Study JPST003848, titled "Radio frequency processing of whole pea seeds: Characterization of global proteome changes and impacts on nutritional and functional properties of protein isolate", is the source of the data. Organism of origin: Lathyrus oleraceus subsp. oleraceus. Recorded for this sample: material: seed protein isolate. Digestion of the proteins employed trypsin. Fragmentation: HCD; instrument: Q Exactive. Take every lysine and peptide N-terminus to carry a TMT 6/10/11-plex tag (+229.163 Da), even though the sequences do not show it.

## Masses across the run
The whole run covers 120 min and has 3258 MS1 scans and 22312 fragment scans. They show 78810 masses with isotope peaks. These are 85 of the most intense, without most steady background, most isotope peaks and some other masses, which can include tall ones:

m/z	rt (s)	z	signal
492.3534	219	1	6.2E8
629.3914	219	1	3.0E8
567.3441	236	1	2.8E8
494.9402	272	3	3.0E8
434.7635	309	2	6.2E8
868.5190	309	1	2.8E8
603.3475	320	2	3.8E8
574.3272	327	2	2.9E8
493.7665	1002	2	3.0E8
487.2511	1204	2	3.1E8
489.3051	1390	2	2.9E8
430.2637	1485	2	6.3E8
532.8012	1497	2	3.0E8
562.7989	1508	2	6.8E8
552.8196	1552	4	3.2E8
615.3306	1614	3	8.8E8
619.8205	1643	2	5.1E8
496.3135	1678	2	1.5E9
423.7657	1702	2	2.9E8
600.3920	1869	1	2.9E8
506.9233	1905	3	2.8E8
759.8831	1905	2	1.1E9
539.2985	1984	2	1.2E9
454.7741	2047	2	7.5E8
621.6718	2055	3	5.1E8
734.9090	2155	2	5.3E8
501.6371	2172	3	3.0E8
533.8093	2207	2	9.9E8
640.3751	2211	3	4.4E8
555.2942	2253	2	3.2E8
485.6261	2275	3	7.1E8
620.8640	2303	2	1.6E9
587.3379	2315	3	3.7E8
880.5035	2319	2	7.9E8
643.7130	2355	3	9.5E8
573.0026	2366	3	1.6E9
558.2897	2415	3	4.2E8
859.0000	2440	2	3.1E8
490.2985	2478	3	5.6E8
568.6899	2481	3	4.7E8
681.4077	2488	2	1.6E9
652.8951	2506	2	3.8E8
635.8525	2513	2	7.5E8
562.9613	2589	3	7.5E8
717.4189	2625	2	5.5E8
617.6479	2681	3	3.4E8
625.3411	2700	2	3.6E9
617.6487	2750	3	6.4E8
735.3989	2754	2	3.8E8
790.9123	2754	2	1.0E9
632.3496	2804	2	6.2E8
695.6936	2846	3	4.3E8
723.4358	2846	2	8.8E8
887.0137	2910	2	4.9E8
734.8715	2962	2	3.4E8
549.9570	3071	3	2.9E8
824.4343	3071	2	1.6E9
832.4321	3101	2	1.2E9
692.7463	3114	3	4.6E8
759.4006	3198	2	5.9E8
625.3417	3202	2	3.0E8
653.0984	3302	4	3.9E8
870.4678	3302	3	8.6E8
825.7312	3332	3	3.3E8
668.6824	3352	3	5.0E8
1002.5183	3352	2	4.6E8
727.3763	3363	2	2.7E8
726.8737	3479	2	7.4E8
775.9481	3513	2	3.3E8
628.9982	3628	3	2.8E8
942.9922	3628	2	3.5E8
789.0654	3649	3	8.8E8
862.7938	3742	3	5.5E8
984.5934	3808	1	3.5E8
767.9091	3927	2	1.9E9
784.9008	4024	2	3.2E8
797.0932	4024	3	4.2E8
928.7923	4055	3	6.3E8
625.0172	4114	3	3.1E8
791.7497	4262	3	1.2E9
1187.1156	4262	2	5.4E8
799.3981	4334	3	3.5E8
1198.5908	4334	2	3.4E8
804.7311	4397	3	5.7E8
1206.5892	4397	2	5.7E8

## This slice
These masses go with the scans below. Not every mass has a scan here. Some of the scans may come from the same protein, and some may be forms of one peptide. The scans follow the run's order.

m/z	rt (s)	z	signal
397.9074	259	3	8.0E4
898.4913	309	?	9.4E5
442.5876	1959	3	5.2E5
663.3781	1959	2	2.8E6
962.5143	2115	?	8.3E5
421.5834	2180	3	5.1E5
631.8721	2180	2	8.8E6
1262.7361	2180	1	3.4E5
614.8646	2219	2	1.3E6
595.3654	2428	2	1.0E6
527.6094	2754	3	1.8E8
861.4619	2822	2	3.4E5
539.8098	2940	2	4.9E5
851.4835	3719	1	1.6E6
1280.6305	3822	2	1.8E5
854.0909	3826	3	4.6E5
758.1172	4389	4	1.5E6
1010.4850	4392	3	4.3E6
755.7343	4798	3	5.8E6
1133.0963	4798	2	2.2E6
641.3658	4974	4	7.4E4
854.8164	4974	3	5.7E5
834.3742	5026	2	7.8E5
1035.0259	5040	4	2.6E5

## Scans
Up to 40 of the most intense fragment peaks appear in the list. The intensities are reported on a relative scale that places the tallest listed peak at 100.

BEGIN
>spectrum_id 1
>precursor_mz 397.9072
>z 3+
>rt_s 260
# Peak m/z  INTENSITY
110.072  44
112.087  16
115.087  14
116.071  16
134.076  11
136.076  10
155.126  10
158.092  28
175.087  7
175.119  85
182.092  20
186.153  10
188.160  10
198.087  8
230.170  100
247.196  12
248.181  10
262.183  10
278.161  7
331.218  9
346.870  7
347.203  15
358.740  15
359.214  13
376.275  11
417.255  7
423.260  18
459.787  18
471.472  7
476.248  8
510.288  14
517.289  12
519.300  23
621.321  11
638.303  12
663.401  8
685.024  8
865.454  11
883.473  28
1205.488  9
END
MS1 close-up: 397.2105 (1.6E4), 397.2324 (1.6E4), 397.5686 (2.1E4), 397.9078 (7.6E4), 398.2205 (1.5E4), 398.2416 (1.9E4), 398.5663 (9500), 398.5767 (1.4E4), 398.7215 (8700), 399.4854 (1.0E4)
Peak identities: -
Possible peptides: none found

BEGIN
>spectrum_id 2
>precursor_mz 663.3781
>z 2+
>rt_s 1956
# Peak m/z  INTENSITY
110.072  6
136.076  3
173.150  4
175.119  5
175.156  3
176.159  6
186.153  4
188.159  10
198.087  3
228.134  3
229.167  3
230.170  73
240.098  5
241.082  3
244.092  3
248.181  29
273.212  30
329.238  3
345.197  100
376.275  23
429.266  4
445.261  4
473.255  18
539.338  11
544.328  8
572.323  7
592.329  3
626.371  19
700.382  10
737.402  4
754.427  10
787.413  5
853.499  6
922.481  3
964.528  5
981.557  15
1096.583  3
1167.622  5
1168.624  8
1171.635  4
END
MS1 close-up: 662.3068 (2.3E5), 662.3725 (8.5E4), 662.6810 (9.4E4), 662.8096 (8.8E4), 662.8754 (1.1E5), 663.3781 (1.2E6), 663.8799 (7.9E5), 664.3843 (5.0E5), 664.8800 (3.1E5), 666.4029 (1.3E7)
Peak identities: 136.076 (imm(Y)), 228.134 (QV internal), 230.170 (intact tag), 345.197 (b1+), 376.275 (y1+), 445.261 (a2+), 473.255 (b2+), 539.338 (y2+), 544.328 (a3+), 572.323 (b3+), 626.371 (y3+), 700.382 (b4+), 737.402 (y4-NH3+), 754.427 (y4+), 787.413 (b5+), 853.499 (y5+), 964.528 (y6-NH3+), 981.557 (y6+)
Possible peptides: {"N(+0.98)QVQSYK": "firm, 99%"}
From: a variant or close relative of Cupin type-1 domain-containing protein (KIW84_050650, A0A9D5AEW2)

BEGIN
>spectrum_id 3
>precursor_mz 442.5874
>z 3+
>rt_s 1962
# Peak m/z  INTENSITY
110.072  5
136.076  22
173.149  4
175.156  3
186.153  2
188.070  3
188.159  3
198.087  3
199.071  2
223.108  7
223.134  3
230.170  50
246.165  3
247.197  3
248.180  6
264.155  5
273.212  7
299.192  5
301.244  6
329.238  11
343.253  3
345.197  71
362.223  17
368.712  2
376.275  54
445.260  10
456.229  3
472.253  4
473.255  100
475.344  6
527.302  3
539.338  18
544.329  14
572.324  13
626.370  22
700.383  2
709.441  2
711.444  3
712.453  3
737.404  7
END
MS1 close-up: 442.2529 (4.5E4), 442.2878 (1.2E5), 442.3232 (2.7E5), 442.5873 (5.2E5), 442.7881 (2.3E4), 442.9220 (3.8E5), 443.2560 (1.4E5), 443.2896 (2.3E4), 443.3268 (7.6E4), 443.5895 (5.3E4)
Same neutral mass as scan 2, at another charge and at about the same time. Recurring here: that scan's b1+, b2+, b3+, b4+, y1+, y2+ and y3+.
Peak identities: 136.076 (imm(Y)), 230.170 (intact tag), 345.197 (b1+), 368.712 (y4-H2O++), 376.275 (y1+), 445.260 (a2+), 456.229 (b2-NH3+), 473.255 (b2+), 539.338 (y2+), 544.329 (a3+), 572.324 (b3+), 626.370 (y3+), 700.383 (b4+), 737.404 (y4-NH3+)
Possible peptides: {"N(+0.98)QVQSYK": "firm, 99%"}
From: a variant or close relative of Cupin type-1 domain-containing protein (KIW84_050650, A0A9D5AEW2)

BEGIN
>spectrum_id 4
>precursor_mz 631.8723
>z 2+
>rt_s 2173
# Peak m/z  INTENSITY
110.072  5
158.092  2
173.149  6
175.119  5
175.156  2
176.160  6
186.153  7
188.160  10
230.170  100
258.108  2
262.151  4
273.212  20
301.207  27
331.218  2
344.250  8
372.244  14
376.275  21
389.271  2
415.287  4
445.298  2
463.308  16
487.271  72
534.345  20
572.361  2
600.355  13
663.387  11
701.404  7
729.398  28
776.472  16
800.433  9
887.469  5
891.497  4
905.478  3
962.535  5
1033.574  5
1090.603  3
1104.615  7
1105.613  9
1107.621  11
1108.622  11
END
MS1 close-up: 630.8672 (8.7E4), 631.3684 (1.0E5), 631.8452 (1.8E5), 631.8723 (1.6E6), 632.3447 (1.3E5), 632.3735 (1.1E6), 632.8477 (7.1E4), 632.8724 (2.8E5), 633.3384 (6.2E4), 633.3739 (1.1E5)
Peak identities: 230.170 (intact tag), 273.212 (a1+), 301.207 (b1+), 344.250 (a2+), 372.244 (b2+), 376.275 (y1+), 445.298 (y2-H2O+), 463.308 (y2+), 487.271 (b3+), 534.345 (y3+), 572.361 (a4+), 600.355 (b4+), 663.387 (y4+), 701.404 (a5+), 729.398 (b5+), 776.472 (y5+), 800.433 (b6+), 887.469 (b7+), 891.497 (y6+), 962.535 (y7+)
Possible peptides: {"AADLEASK": "firm, 99%"}
From: EF-hand domain-containing protein (KIW84_044709, A0A9D4XIE0)

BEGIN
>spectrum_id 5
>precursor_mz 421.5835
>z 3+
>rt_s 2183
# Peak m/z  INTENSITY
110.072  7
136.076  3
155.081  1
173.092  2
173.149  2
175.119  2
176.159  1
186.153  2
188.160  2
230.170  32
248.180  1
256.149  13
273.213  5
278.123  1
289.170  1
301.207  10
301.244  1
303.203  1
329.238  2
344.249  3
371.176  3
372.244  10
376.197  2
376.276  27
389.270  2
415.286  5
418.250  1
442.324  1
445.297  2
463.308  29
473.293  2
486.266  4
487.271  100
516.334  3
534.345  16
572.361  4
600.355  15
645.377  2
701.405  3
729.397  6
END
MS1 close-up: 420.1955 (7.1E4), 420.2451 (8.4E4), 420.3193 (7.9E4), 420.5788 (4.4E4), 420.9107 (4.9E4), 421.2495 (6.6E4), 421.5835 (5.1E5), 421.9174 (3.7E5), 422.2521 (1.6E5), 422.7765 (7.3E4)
Same neutral mass as scan 4, in a different charge state and at about the same time. Shared peaks include scan 4's b1+, b2+, b3+, b4+, b5+, y1+, y2+ and y3+.
Peak identities: 230.170 (intact tag), 273.213 (a1+), 301.207 (b1+), 344.249 (a2+), 372.244 (b2+), 376.276 (y1+), 445.297 (y2-H2O+), 463.308 (y2+), 487.271 (b3+), 516.334 (y3-H2O+), 534.345 (y3+), 572.361 (a4+), 600.355 (b4+), 645.377 (y4-H2O+), 701.405 (a5+), 729.397 (b5+)
Possible peptides: {"AADLEASK": "firm, 99%"}
From: EF-hand domain-containing protein (KIW84_044709, A0A9D4XIE0)

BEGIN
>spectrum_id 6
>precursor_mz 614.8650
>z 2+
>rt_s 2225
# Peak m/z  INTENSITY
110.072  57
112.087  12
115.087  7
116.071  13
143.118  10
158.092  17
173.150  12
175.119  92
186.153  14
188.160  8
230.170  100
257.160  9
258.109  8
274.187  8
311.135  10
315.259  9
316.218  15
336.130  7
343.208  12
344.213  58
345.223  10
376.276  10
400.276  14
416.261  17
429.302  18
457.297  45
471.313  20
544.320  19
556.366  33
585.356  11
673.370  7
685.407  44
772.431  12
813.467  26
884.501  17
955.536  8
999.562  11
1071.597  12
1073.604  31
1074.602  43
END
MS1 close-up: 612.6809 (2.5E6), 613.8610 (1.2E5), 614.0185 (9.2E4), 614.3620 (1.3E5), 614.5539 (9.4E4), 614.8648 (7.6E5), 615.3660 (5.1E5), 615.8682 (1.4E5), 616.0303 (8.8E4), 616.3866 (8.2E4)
Peak identities: 112.087 (imm(R-NH3)), 158.092 (y1-NH3+), 175.119 (y1+), 230.170 (intact tag), 257.160 (y2-NH3+), 258.109 (EQ internal), 274.187 (y2+), 316.218 (a1+), 344.213 (b1+), 345.223 (y3+), 416.261 (y4+), 429.302 (a2+), 457.297 (b2+), 544.320 (y5+), 556.366 (b3+), 685.407 (b4+), 772.431 (y7+), 813.467 (b5+), 884.501 (b6+), 955.536 (b7+)
Possible peptides: {"NIVEQAAVR": "firm, 99%"}
From: 40S ribosomal protein S26 (KIW84_052143, A0A9D5AEU6)

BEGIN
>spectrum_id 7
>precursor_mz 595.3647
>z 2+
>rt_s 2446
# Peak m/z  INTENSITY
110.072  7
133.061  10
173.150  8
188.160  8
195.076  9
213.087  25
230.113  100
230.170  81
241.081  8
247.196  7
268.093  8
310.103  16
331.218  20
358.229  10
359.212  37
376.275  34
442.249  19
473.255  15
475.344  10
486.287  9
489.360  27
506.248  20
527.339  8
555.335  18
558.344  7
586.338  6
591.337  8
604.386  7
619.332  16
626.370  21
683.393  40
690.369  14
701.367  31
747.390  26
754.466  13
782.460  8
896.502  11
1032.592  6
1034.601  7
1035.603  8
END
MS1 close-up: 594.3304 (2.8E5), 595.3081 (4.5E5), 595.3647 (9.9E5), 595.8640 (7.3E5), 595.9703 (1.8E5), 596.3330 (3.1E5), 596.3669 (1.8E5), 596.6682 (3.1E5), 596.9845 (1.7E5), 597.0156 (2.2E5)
Peak identities: 230.170 (intact tag), 331.218 (a1+), 359.212 (b1+), 376.275 (y1+), 473.255 (b3+), 489.360 (y2+), 701.367 (b5+)
Possible peptides: {"EGGEVLK": "tentative, 40%"}
From: RRM domain-containing protein (KIW84_042976, A0A9D4XGZ8), if the peptide is right

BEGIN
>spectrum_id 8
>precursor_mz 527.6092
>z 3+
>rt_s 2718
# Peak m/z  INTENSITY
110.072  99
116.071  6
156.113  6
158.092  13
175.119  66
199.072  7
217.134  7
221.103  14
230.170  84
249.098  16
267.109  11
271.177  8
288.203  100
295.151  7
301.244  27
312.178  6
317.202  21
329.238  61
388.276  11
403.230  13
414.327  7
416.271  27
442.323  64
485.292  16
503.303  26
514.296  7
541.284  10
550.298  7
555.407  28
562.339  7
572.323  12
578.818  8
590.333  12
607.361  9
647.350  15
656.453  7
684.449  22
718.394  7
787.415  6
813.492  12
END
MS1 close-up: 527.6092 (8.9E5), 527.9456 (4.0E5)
Peak identities: 158.092 (y1-NH3+), 175.119 (y1+), 230.170 (intact tag), 271.177 (y2-NH3+), 288.203 (y2+), 317.202 (b1+), 388.276 (a2+), 403.230 (y3+), 416.271 (b2+), 485.292 (b3-H2O+), 503.303 (b3+), 550.298 (y4+), 562.339 (a4+), 572.323 (b4-H2O+), 590.333 (b4+), 647.350 (y5+), 718.394 (b5+), 787.415 (b6-H2O+)
Possible peptides: {"SVSSQSEPFN(+0.98)LR": "firm, 99%"}
From: a variant or close relative of Cupin type-1 domain-containing protein (KIW84_050650, A0A9D5AEW2)

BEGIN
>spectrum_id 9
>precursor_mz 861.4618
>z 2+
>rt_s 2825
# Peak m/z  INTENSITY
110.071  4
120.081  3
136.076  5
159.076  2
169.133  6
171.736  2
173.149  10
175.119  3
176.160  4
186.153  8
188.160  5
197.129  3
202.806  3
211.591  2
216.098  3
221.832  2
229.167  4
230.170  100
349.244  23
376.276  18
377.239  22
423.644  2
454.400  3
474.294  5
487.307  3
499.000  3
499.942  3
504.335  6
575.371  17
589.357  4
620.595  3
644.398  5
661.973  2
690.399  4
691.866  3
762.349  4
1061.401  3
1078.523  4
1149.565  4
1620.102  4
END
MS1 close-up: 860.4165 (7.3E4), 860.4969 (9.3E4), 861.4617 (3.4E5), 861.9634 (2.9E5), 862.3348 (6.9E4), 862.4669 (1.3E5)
Peak identities: 120.081 (imm(F)), 216.098 (AGS internal), 230.170 (intact tag), 349.244 (a1+), 376.276 (y1+), 377.239 (b1+), 474.294 (b2+), 487.307 (y2-NH3+), 504.335 (y2+), 575.371 (y3+), 644.398 (b4+), 690.399 (y4+), 1078.523 (y8+), 1149.565 (y9+)
Possible peptides: {"FPVAGSEDDAQK": "firm, 99%"}
From: E1 ubiquitin-activating enzyme (KIW84_021777, A0A9D4YDA1)

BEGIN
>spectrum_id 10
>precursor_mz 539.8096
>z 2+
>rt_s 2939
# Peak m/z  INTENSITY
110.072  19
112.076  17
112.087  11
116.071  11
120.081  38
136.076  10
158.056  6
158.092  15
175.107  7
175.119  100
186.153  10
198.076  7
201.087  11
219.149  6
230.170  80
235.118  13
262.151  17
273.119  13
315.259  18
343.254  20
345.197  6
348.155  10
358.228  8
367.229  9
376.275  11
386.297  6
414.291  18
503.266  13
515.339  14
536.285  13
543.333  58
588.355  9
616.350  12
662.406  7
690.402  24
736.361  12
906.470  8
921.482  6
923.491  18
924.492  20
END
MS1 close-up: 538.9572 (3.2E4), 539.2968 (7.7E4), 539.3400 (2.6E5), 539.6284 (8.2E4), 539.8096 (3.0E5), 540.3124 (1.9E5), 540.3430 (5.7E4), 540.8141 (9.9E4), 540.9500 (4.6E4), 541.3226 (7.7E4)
Peak identities: 112.087 (imm(R-NH3)), 120.081 (imm(F)), 158.092 (y1-NH3+), 175.119 (y1+), 201.087 (AE internal), 230.170 (intact tag), 273.119 (y2-NH3+), 315.259 (a1+), 343.254 (b1+), 348.155 (AEF internal), 386.297 (a2+), 414.291 (b2+), 515.339 (a3+), 536.285 (y4+), 543.333 (b3+), 662.406 (a4+), 690.402 (b4+), 736.361 (y6+)
Possible peptides: {"LAEFVDR": "good, 95%"}
From: E1 ubiquitin-activating enzyme (KIW84_021777, A0A9D4YDA1)

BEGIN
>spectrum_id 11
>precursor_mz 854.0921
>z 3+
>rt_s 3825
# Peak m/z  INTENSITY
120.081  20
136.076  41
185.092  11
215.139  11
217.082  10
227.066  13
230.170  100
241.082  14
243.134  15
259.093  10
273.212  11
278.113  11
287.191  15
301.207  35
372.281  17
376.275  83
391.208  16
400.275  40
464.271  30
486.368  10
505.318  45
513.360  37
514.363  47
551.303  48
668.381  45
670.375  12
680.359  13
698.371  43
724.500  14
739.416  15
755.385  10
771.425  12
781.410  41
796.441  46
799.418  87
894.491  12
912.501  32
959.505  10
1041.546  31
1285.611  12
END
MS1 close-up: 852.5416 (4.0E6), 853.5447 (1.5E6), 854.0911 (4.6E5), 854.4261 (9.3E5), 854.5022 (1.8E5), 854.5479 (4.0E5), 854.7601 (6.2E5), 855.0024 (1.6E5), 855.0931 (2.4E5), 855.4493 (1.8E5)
Peak identities: 120.081 (imm(F)), 136.076 (imm(Y)), 215.139 (TL internal), 217.082 (DT internal), 230.170 (intact tag), 241.082 (EE-H2O internal), 243.134 (LE internal), 259.093 (EE internal), 273.212 (a1+), 278.113 (NY internal), 301.207 (b1+), 376.275 (y1+), 464.271 (b2+), 505.318 (y2+), 551.303 (b3+), 668.381 (y3+), 670.375 (a4+), 680.359 (b4-H2O+), 698.371 (b4+), 739.416 (y4+), 771.425 (a5+), 781.410 (b5-H2O+), 796.441 (y5+), 799.418 (b5+), 894.491 (b6-H2O+), 912.501 (b6+), 959.505 (y6+), 1041.546 (b7+), 1285.611 (b9+)
Possible peptides: {"AYSFTLEEDTTNYGAYEK": "firm, 99%"}
From: E1 ubiquitin-activating enzyme (KIW84_021777, A0A9D4YDA1)

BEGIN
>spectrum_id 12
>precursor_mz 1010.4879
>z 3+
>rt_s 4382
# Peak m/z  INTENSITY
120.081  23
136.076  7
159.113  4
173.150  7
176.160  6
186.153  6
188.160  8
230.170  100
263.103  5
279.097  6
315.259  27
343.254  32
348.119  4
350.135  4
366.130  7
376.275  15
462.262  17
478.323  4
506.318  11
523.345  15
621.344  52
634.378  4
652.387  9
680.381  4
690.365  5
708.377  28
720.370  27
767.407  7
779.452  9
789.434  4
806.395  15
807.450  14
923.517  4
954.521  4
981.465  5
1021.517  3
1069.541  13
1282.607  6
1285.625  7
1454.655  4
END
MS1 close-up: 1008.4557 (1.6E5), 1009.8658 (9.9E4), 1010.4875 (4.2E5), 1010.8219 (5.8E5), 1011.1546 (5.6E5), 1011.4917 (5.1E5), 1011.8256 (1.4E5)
Peak identities: 120.081 (imm(F)), 136.076 (imm(Y)), 230.170 (intact tag), 263.103 (FD internal), 279.097 (YD internal), 315.259 (a1+), 343.254 (b1+), 348.119 (YDS-H2O internal), 350.135 (FDS internal), 366.130 (YDS internal), 376.275 (y1+), 462.262 (y5++), 478.323 (a2+), 506.318 (b2+), 523.345 (y2+), 621.344 (b3+), 634.378 (y3-H2O+), 652.387 (y3+), 680.381 (a4+), 690.365 (b4-H2O+), 708.377 (b4+), 720.370 (y11++), 767.407 (y4+), 779.452 (a5+), 789.434 (b5-H2O+), 806.395 (y13++), 807.450 (b5+), 923.517 (y5+), 954.521 (b6+), 1021.517 (y6-NH3+), 1069.541 (b7+), 1285.625 (b9-H2O+)
Possible peptides: {"LYDSVFDSFDGDGSGTVDRDEFK": "firm, 99%"}
From: EF-hand domain-containing protein (KIW84_044709, A0A9D4XIE0)

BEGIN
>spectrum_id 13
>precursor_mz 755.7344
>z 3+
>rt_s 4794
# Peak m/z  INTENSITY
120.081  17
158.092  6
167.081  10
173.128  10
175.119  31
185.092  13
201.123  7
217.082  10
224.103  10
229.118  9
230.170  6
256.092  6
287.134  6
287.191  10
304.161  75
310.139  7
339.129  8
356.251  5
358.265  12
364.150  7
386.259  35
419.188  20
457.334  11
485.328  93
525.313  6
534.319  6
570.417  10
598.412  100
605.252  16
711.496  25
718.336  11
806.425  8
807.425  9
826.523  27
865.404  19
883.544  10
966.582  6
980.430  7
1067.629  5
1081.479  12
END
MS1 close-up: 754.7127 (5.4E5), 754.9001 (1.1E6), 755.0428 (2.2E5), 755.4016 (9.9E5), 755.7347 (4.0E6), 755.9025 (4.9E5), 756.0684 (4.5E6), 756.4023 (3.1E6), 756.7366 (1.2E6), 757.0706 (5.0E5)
Peak identities: 120.081 (imm(F)), 158.092 (y1-NH3+), 173.128 (TV-CO internal), 175.119 (y1+), 201.123 (TV internal), 217.082 (TD internal), 229.118 (ID internal), 230.170 (intact tag), 287.134 (y2-NH3+), 287.191 (b1+), 304.161 (y2+), 358.265 (a2+), 364.150 (TDF internal), 386.259 (b2+), 419.188 (y3+), 457.334 (a3+), 485.328 (b3+), 570.417 (a4+), 598.412 (b4+), 605.252 (y5+), 711.496 (b5+), 718.336 (y6+), 826.523 (b6+), 865.404 (y7+), 883.544 (b7+), 966.582 (b8-H2O+), 980.430 (y8+), 1067.629 (b9-H2O+), 1081.479 (y9+)
Possible peptides: {"GVVIIDGTTVTDFIADDER": "firm, 99%"}
From: EF-hand domain-containing protein (KIW84_044709, A0A9D4XIE0)

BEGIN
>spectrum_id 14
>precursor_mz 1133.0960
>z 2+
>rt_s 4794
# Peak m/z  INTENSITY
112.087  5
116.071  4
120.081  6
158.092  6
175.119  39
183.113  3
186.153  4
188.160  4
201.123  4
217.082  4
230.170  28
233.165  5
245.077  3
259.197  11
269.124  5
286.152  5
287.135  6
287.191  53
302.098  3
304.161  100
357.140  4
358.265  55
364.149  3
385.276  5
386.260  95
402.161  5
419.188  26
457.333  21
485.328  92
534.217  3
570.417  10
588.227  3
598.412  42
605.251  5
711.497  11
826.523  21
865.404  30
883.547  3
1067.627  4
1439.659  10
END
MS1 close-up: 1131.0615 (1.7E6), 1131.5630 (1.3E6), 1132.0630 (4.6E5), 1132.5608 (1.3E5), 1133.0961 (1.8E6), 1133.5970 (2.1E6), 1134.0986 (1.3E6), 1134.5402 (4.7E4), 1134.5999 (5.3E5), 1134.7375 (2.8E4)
Same neutral mass as scan 13, at another charge and at about the same time. Recurring here: scan 13's b5+, b6+, b7+, y1+, y2+, y3+, y5+ and y7+.
Peak identities: 112.087 (imm(R-NH3)), 120.081 (imm(F)), 158.092 (y1-NH3+), 175.119 (y1+), 183.113 (TV-H2O internal), 201.123 (TV internal), 217.082 (TD internal), 230.170 (intact tag), 245.077 (DE internal), 259.197 (a1+), 286.152 (y2-H2O+), 287.135 (y2-NH3+), 287.191 (b1+), 302.098 (ADD internal), 304.161 (y2+), 358.265 (a2+), 364.149 (TDF internal), 386.260 (b2+), 402.161 (y3-NH3+), 419.188 (y3+), 457.333 (a3+), 485.328 (b3+), 534.217 (y4+), 570.417 (a4+), 588.227 (y5-NH3+), 598.412 (b4+), 605.251 (y5+), 711.497 (b5+), 826.523 (b6+), 865.404 (y7+), 883.547 (b7+), 1067.627 (b9-H2O+), 1439.659 (y13+)
Possible peptides: {"GVVIIDGTTVTDFIADDER": "firm, 99%"}
From: EF-hand domain-containing protein (KIW84_044709, A0A9D4XIE0)

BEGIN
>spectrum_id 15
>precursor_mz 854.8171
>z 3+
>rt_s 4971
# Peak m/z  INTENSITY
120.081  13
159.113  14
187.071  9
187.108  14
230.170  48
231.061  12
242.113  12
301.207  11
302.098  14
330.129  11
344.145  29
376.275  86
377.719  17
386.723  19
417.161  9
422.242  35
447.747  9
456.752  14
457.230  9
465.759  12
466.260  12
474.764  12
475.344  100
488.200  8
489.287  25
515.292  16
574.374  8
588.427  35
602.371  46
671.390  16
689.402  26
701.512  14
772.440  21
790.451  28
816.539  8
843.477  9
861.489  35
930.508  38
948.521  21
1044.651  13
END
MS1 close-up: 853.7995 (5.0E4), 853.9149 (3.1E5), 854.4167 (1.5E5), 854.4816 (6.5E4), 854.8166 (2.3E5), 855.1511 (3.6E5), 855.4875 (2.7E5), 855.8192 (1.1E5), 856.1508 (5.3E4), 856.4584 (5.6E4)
Peak identities: 159.113 (SV-CO internal), 187.071 (DA internal), 187.108 (SV internal), 230.170 (intact tag), 231.061 (DD internal), 301.207 (b1+), 302.098 (DDA internal), 330.129 (VDD internal), 344.145 (IDD internal), 376.275 (y1+), 417.161 (SVDD internal), 457.230 (IDDL internal), 475.344 (y2+), 489.287 (b3+), 574.374 (a4+), 588.427 (y3+), 602.371 (b4+), 671.390 (b5-H2O+), 689.402 (b5+), 701.512 (y4+), 772.440 (b6-H2O+), 790.451 (b6+), 816.539 (y5+), 843.477 (b7-H2O+), 861.489 (b7+), 930.508 (b8-H2O+), 948.521 (b8+), 1044.651 (y7+)
Possible peptides: {"ATSLSTASVDDAAVIDDLIVK": "firm, 99%"}
From: E1 ubiquitin-activating enzyme (KIW84_021777, A0A9D4YDA1)

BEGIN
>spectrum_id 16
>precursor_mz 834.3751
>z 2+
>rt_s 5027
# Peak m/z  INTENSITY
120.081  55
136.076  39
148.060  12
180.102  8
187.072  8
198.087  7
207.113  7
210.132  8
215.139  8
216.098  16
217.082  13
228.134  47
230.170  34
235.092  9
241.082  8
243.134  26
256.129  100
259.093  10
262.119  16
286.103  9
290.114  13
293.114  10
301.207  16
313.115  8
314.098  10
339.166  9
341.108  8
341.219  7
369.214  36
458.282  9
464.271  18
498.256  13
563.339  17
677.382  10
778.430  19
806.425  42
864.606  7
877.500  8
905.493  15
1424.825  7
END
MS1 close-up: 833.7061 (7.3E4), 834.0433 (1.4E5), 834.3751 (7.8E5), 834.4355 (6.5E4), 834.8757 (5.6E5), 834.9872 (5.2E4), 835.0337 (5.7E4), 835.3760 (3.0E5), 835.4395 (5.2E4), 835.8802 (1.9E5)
Peak identities: -
Possible peptides: unidentified

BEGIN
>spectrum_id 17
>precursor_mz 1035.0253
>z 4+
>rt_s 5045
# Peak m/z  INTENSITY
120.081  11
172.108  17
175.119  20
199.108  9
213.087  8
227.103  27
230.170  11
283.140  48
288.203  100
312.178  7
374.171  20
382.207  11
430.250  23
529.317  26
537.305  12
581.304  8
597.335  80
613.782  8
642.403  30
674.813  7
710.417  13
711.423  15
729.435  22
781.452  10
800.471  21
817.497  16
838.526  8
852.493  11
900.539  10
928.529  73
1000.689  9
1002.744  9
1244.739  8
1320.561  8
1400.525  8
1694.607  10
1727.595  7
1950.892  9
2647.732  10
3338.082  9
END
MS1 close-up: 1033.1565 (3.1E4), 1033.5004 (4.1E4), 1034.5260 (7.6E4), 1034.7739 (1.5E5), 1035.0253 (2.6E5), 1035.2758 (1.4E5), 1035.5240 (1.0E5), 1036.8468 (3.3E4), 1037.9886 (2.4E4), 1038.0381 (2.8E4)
Peak identities: 120.081 (imm(F)), 175.119 (y1+), 199.108 (PE-CO internal), 213.087 (DP internal), 227.103 (PE internal), 230.170 (intact tag), 283.140 (QPG internal), 288.203 (y2+), 374.171 (PEF internal), 382.207 (PGQV internal), 430.250 (b2+), 529.317 (b3+), 581.304 (PGQVAQ internal), 597.335 (y5+), 642.403 (b4+), 710.417 (y6+), 711.423 (b5-H2O+), 729.435 (b5+), 781.452 (y7+), 800.471 (b6+), 852.493 (y8+), 900.539 (a7+), 928.529 (b7+)
Possible peptides: {"AEVLSAQPGQVAQPSSAESENSGDIDPEFLAALPPDIR selected as M+2": "good, 85%"}
From: a variant or close relative of HECT-type E3 ubiquitin transferase (KIW84_022051, A0A9D4YBI5)

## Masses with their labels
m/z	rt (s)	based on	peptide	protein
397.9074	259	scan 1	not assigned	-
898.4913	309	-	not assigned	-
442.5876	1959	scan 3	N(+0.98)QVQSYK	a variant or close relative of Cupin type-1 domain-containing protein (A0A9D5AEW2)
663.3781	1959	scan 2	N(+0.98)QVQSYK	a variant or close relative of Cupin type-1 domain-containing protein (A0A9D5AEW2)
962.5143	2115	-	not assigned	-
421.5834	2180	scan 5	AADLEASK	EF-hand domain-containing protein (A0A9D4XIE0)
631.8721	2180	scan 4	AADLEASK	EF-hand domain-containing protein (A0A9D4XIE0)
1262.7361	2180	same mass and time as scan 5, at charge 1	AADLEASK	EF-hand domain-containing protein (A0A9D4XIE0)
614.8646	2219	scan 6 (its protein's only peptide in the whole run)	NIVEQAAVR	40S ribosomal protein S26 (A0A9D5AEU6) (rests on one peptide)
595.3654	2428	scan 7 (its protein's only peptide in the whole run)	EGGEVLK (only a guess)	RRM domain-containing protein (A0A9D4XGZ8), if the peptide is right (rests on one peptide)
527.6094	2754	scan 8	SVSSQSEPFN(+0.98)LR	a variant or close relative of Cupin type-1 domain-containing protein (A0A9D5AEW2)
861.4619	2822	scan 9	FPVAGSEDDAQK	E1 ubiquitin-activating enzyme (A0A9D4YDA1)
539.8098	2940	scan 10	LAEFVDR	E1 ubiquitin-activating enzyme (A0A9D4YDA1)
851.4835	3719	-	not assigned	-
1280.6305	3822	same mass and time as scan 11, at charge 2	AYSFTLEEDTTNYGAYEK	E1 ubiquitin-activating enzyme (A0A9D4YDA1)
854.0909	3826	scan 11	AYSFTLEEDTTNYGAYEK	E1 ubiquitin-activating enzyme (A0A9D4YDA1)
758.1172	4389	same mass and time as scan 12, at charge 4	LYDSVFDSFDGDGSGTVDRDEFK	EF-hand domain-containing protein (A0A9D4XIE0)
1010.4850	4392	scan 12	LYDSVFDSFDGDGSGTVDRDEFK	EF-hand domain-containing protein (A0A9D4XIE0)
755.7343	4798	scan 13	GVVIIDGTTVTDFIADDER	EF-hand domain-containing protein (A0A9D4XIE0)
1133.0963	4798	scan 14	GVVIIDGTTVTDFIADDER	EF-hand domain-containing protein (A0A9D4XIE0)
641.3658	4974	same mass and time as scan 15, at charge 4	ATSLSTASVDDAAVIDDLIVK	E1 ubiquitin-activating enzyme (A0A9D4YDA1)
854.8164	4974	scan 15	ATSLSTASVDDAAVIDDLIVK	E1 ubiquitin-activating enzyme (A0A9D4YDA1)
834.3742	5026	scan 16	not assigned	-
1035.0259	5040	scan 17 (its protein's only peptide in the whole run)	AEVLSAQPGQVAQPSSAESENSGDIDPEFLAALPPDIR selected as M+2	a variant or close relative of HECT-type E3 ubiquitin transferase (A0A9D4YBI5) (rests on one peptide)

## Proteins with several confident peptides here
- Scans 2, 3 and 8: 2 peptides of Cupin type-1 domain-containing protein (KIW84_050650, A0A9D5AEW2) or of its close relatives.
- Scans 4, 5, 12, 13 and 14: 3 peptides of EF-hand domain-containing protein (KIW84_044709, A0A9D4XIE0). These scans cover residues 2-20, 73-95 and 129-136 of its 141 residues.
- Scans 9, 10, 11 and 15: 4 peptides of E1 ubiquitin-activating enzyme (KIW84_021777, A0A9D4YDA1). These scans cover residues 326-343, 402-413, 844-850 and 870-890 of its 1109 residues.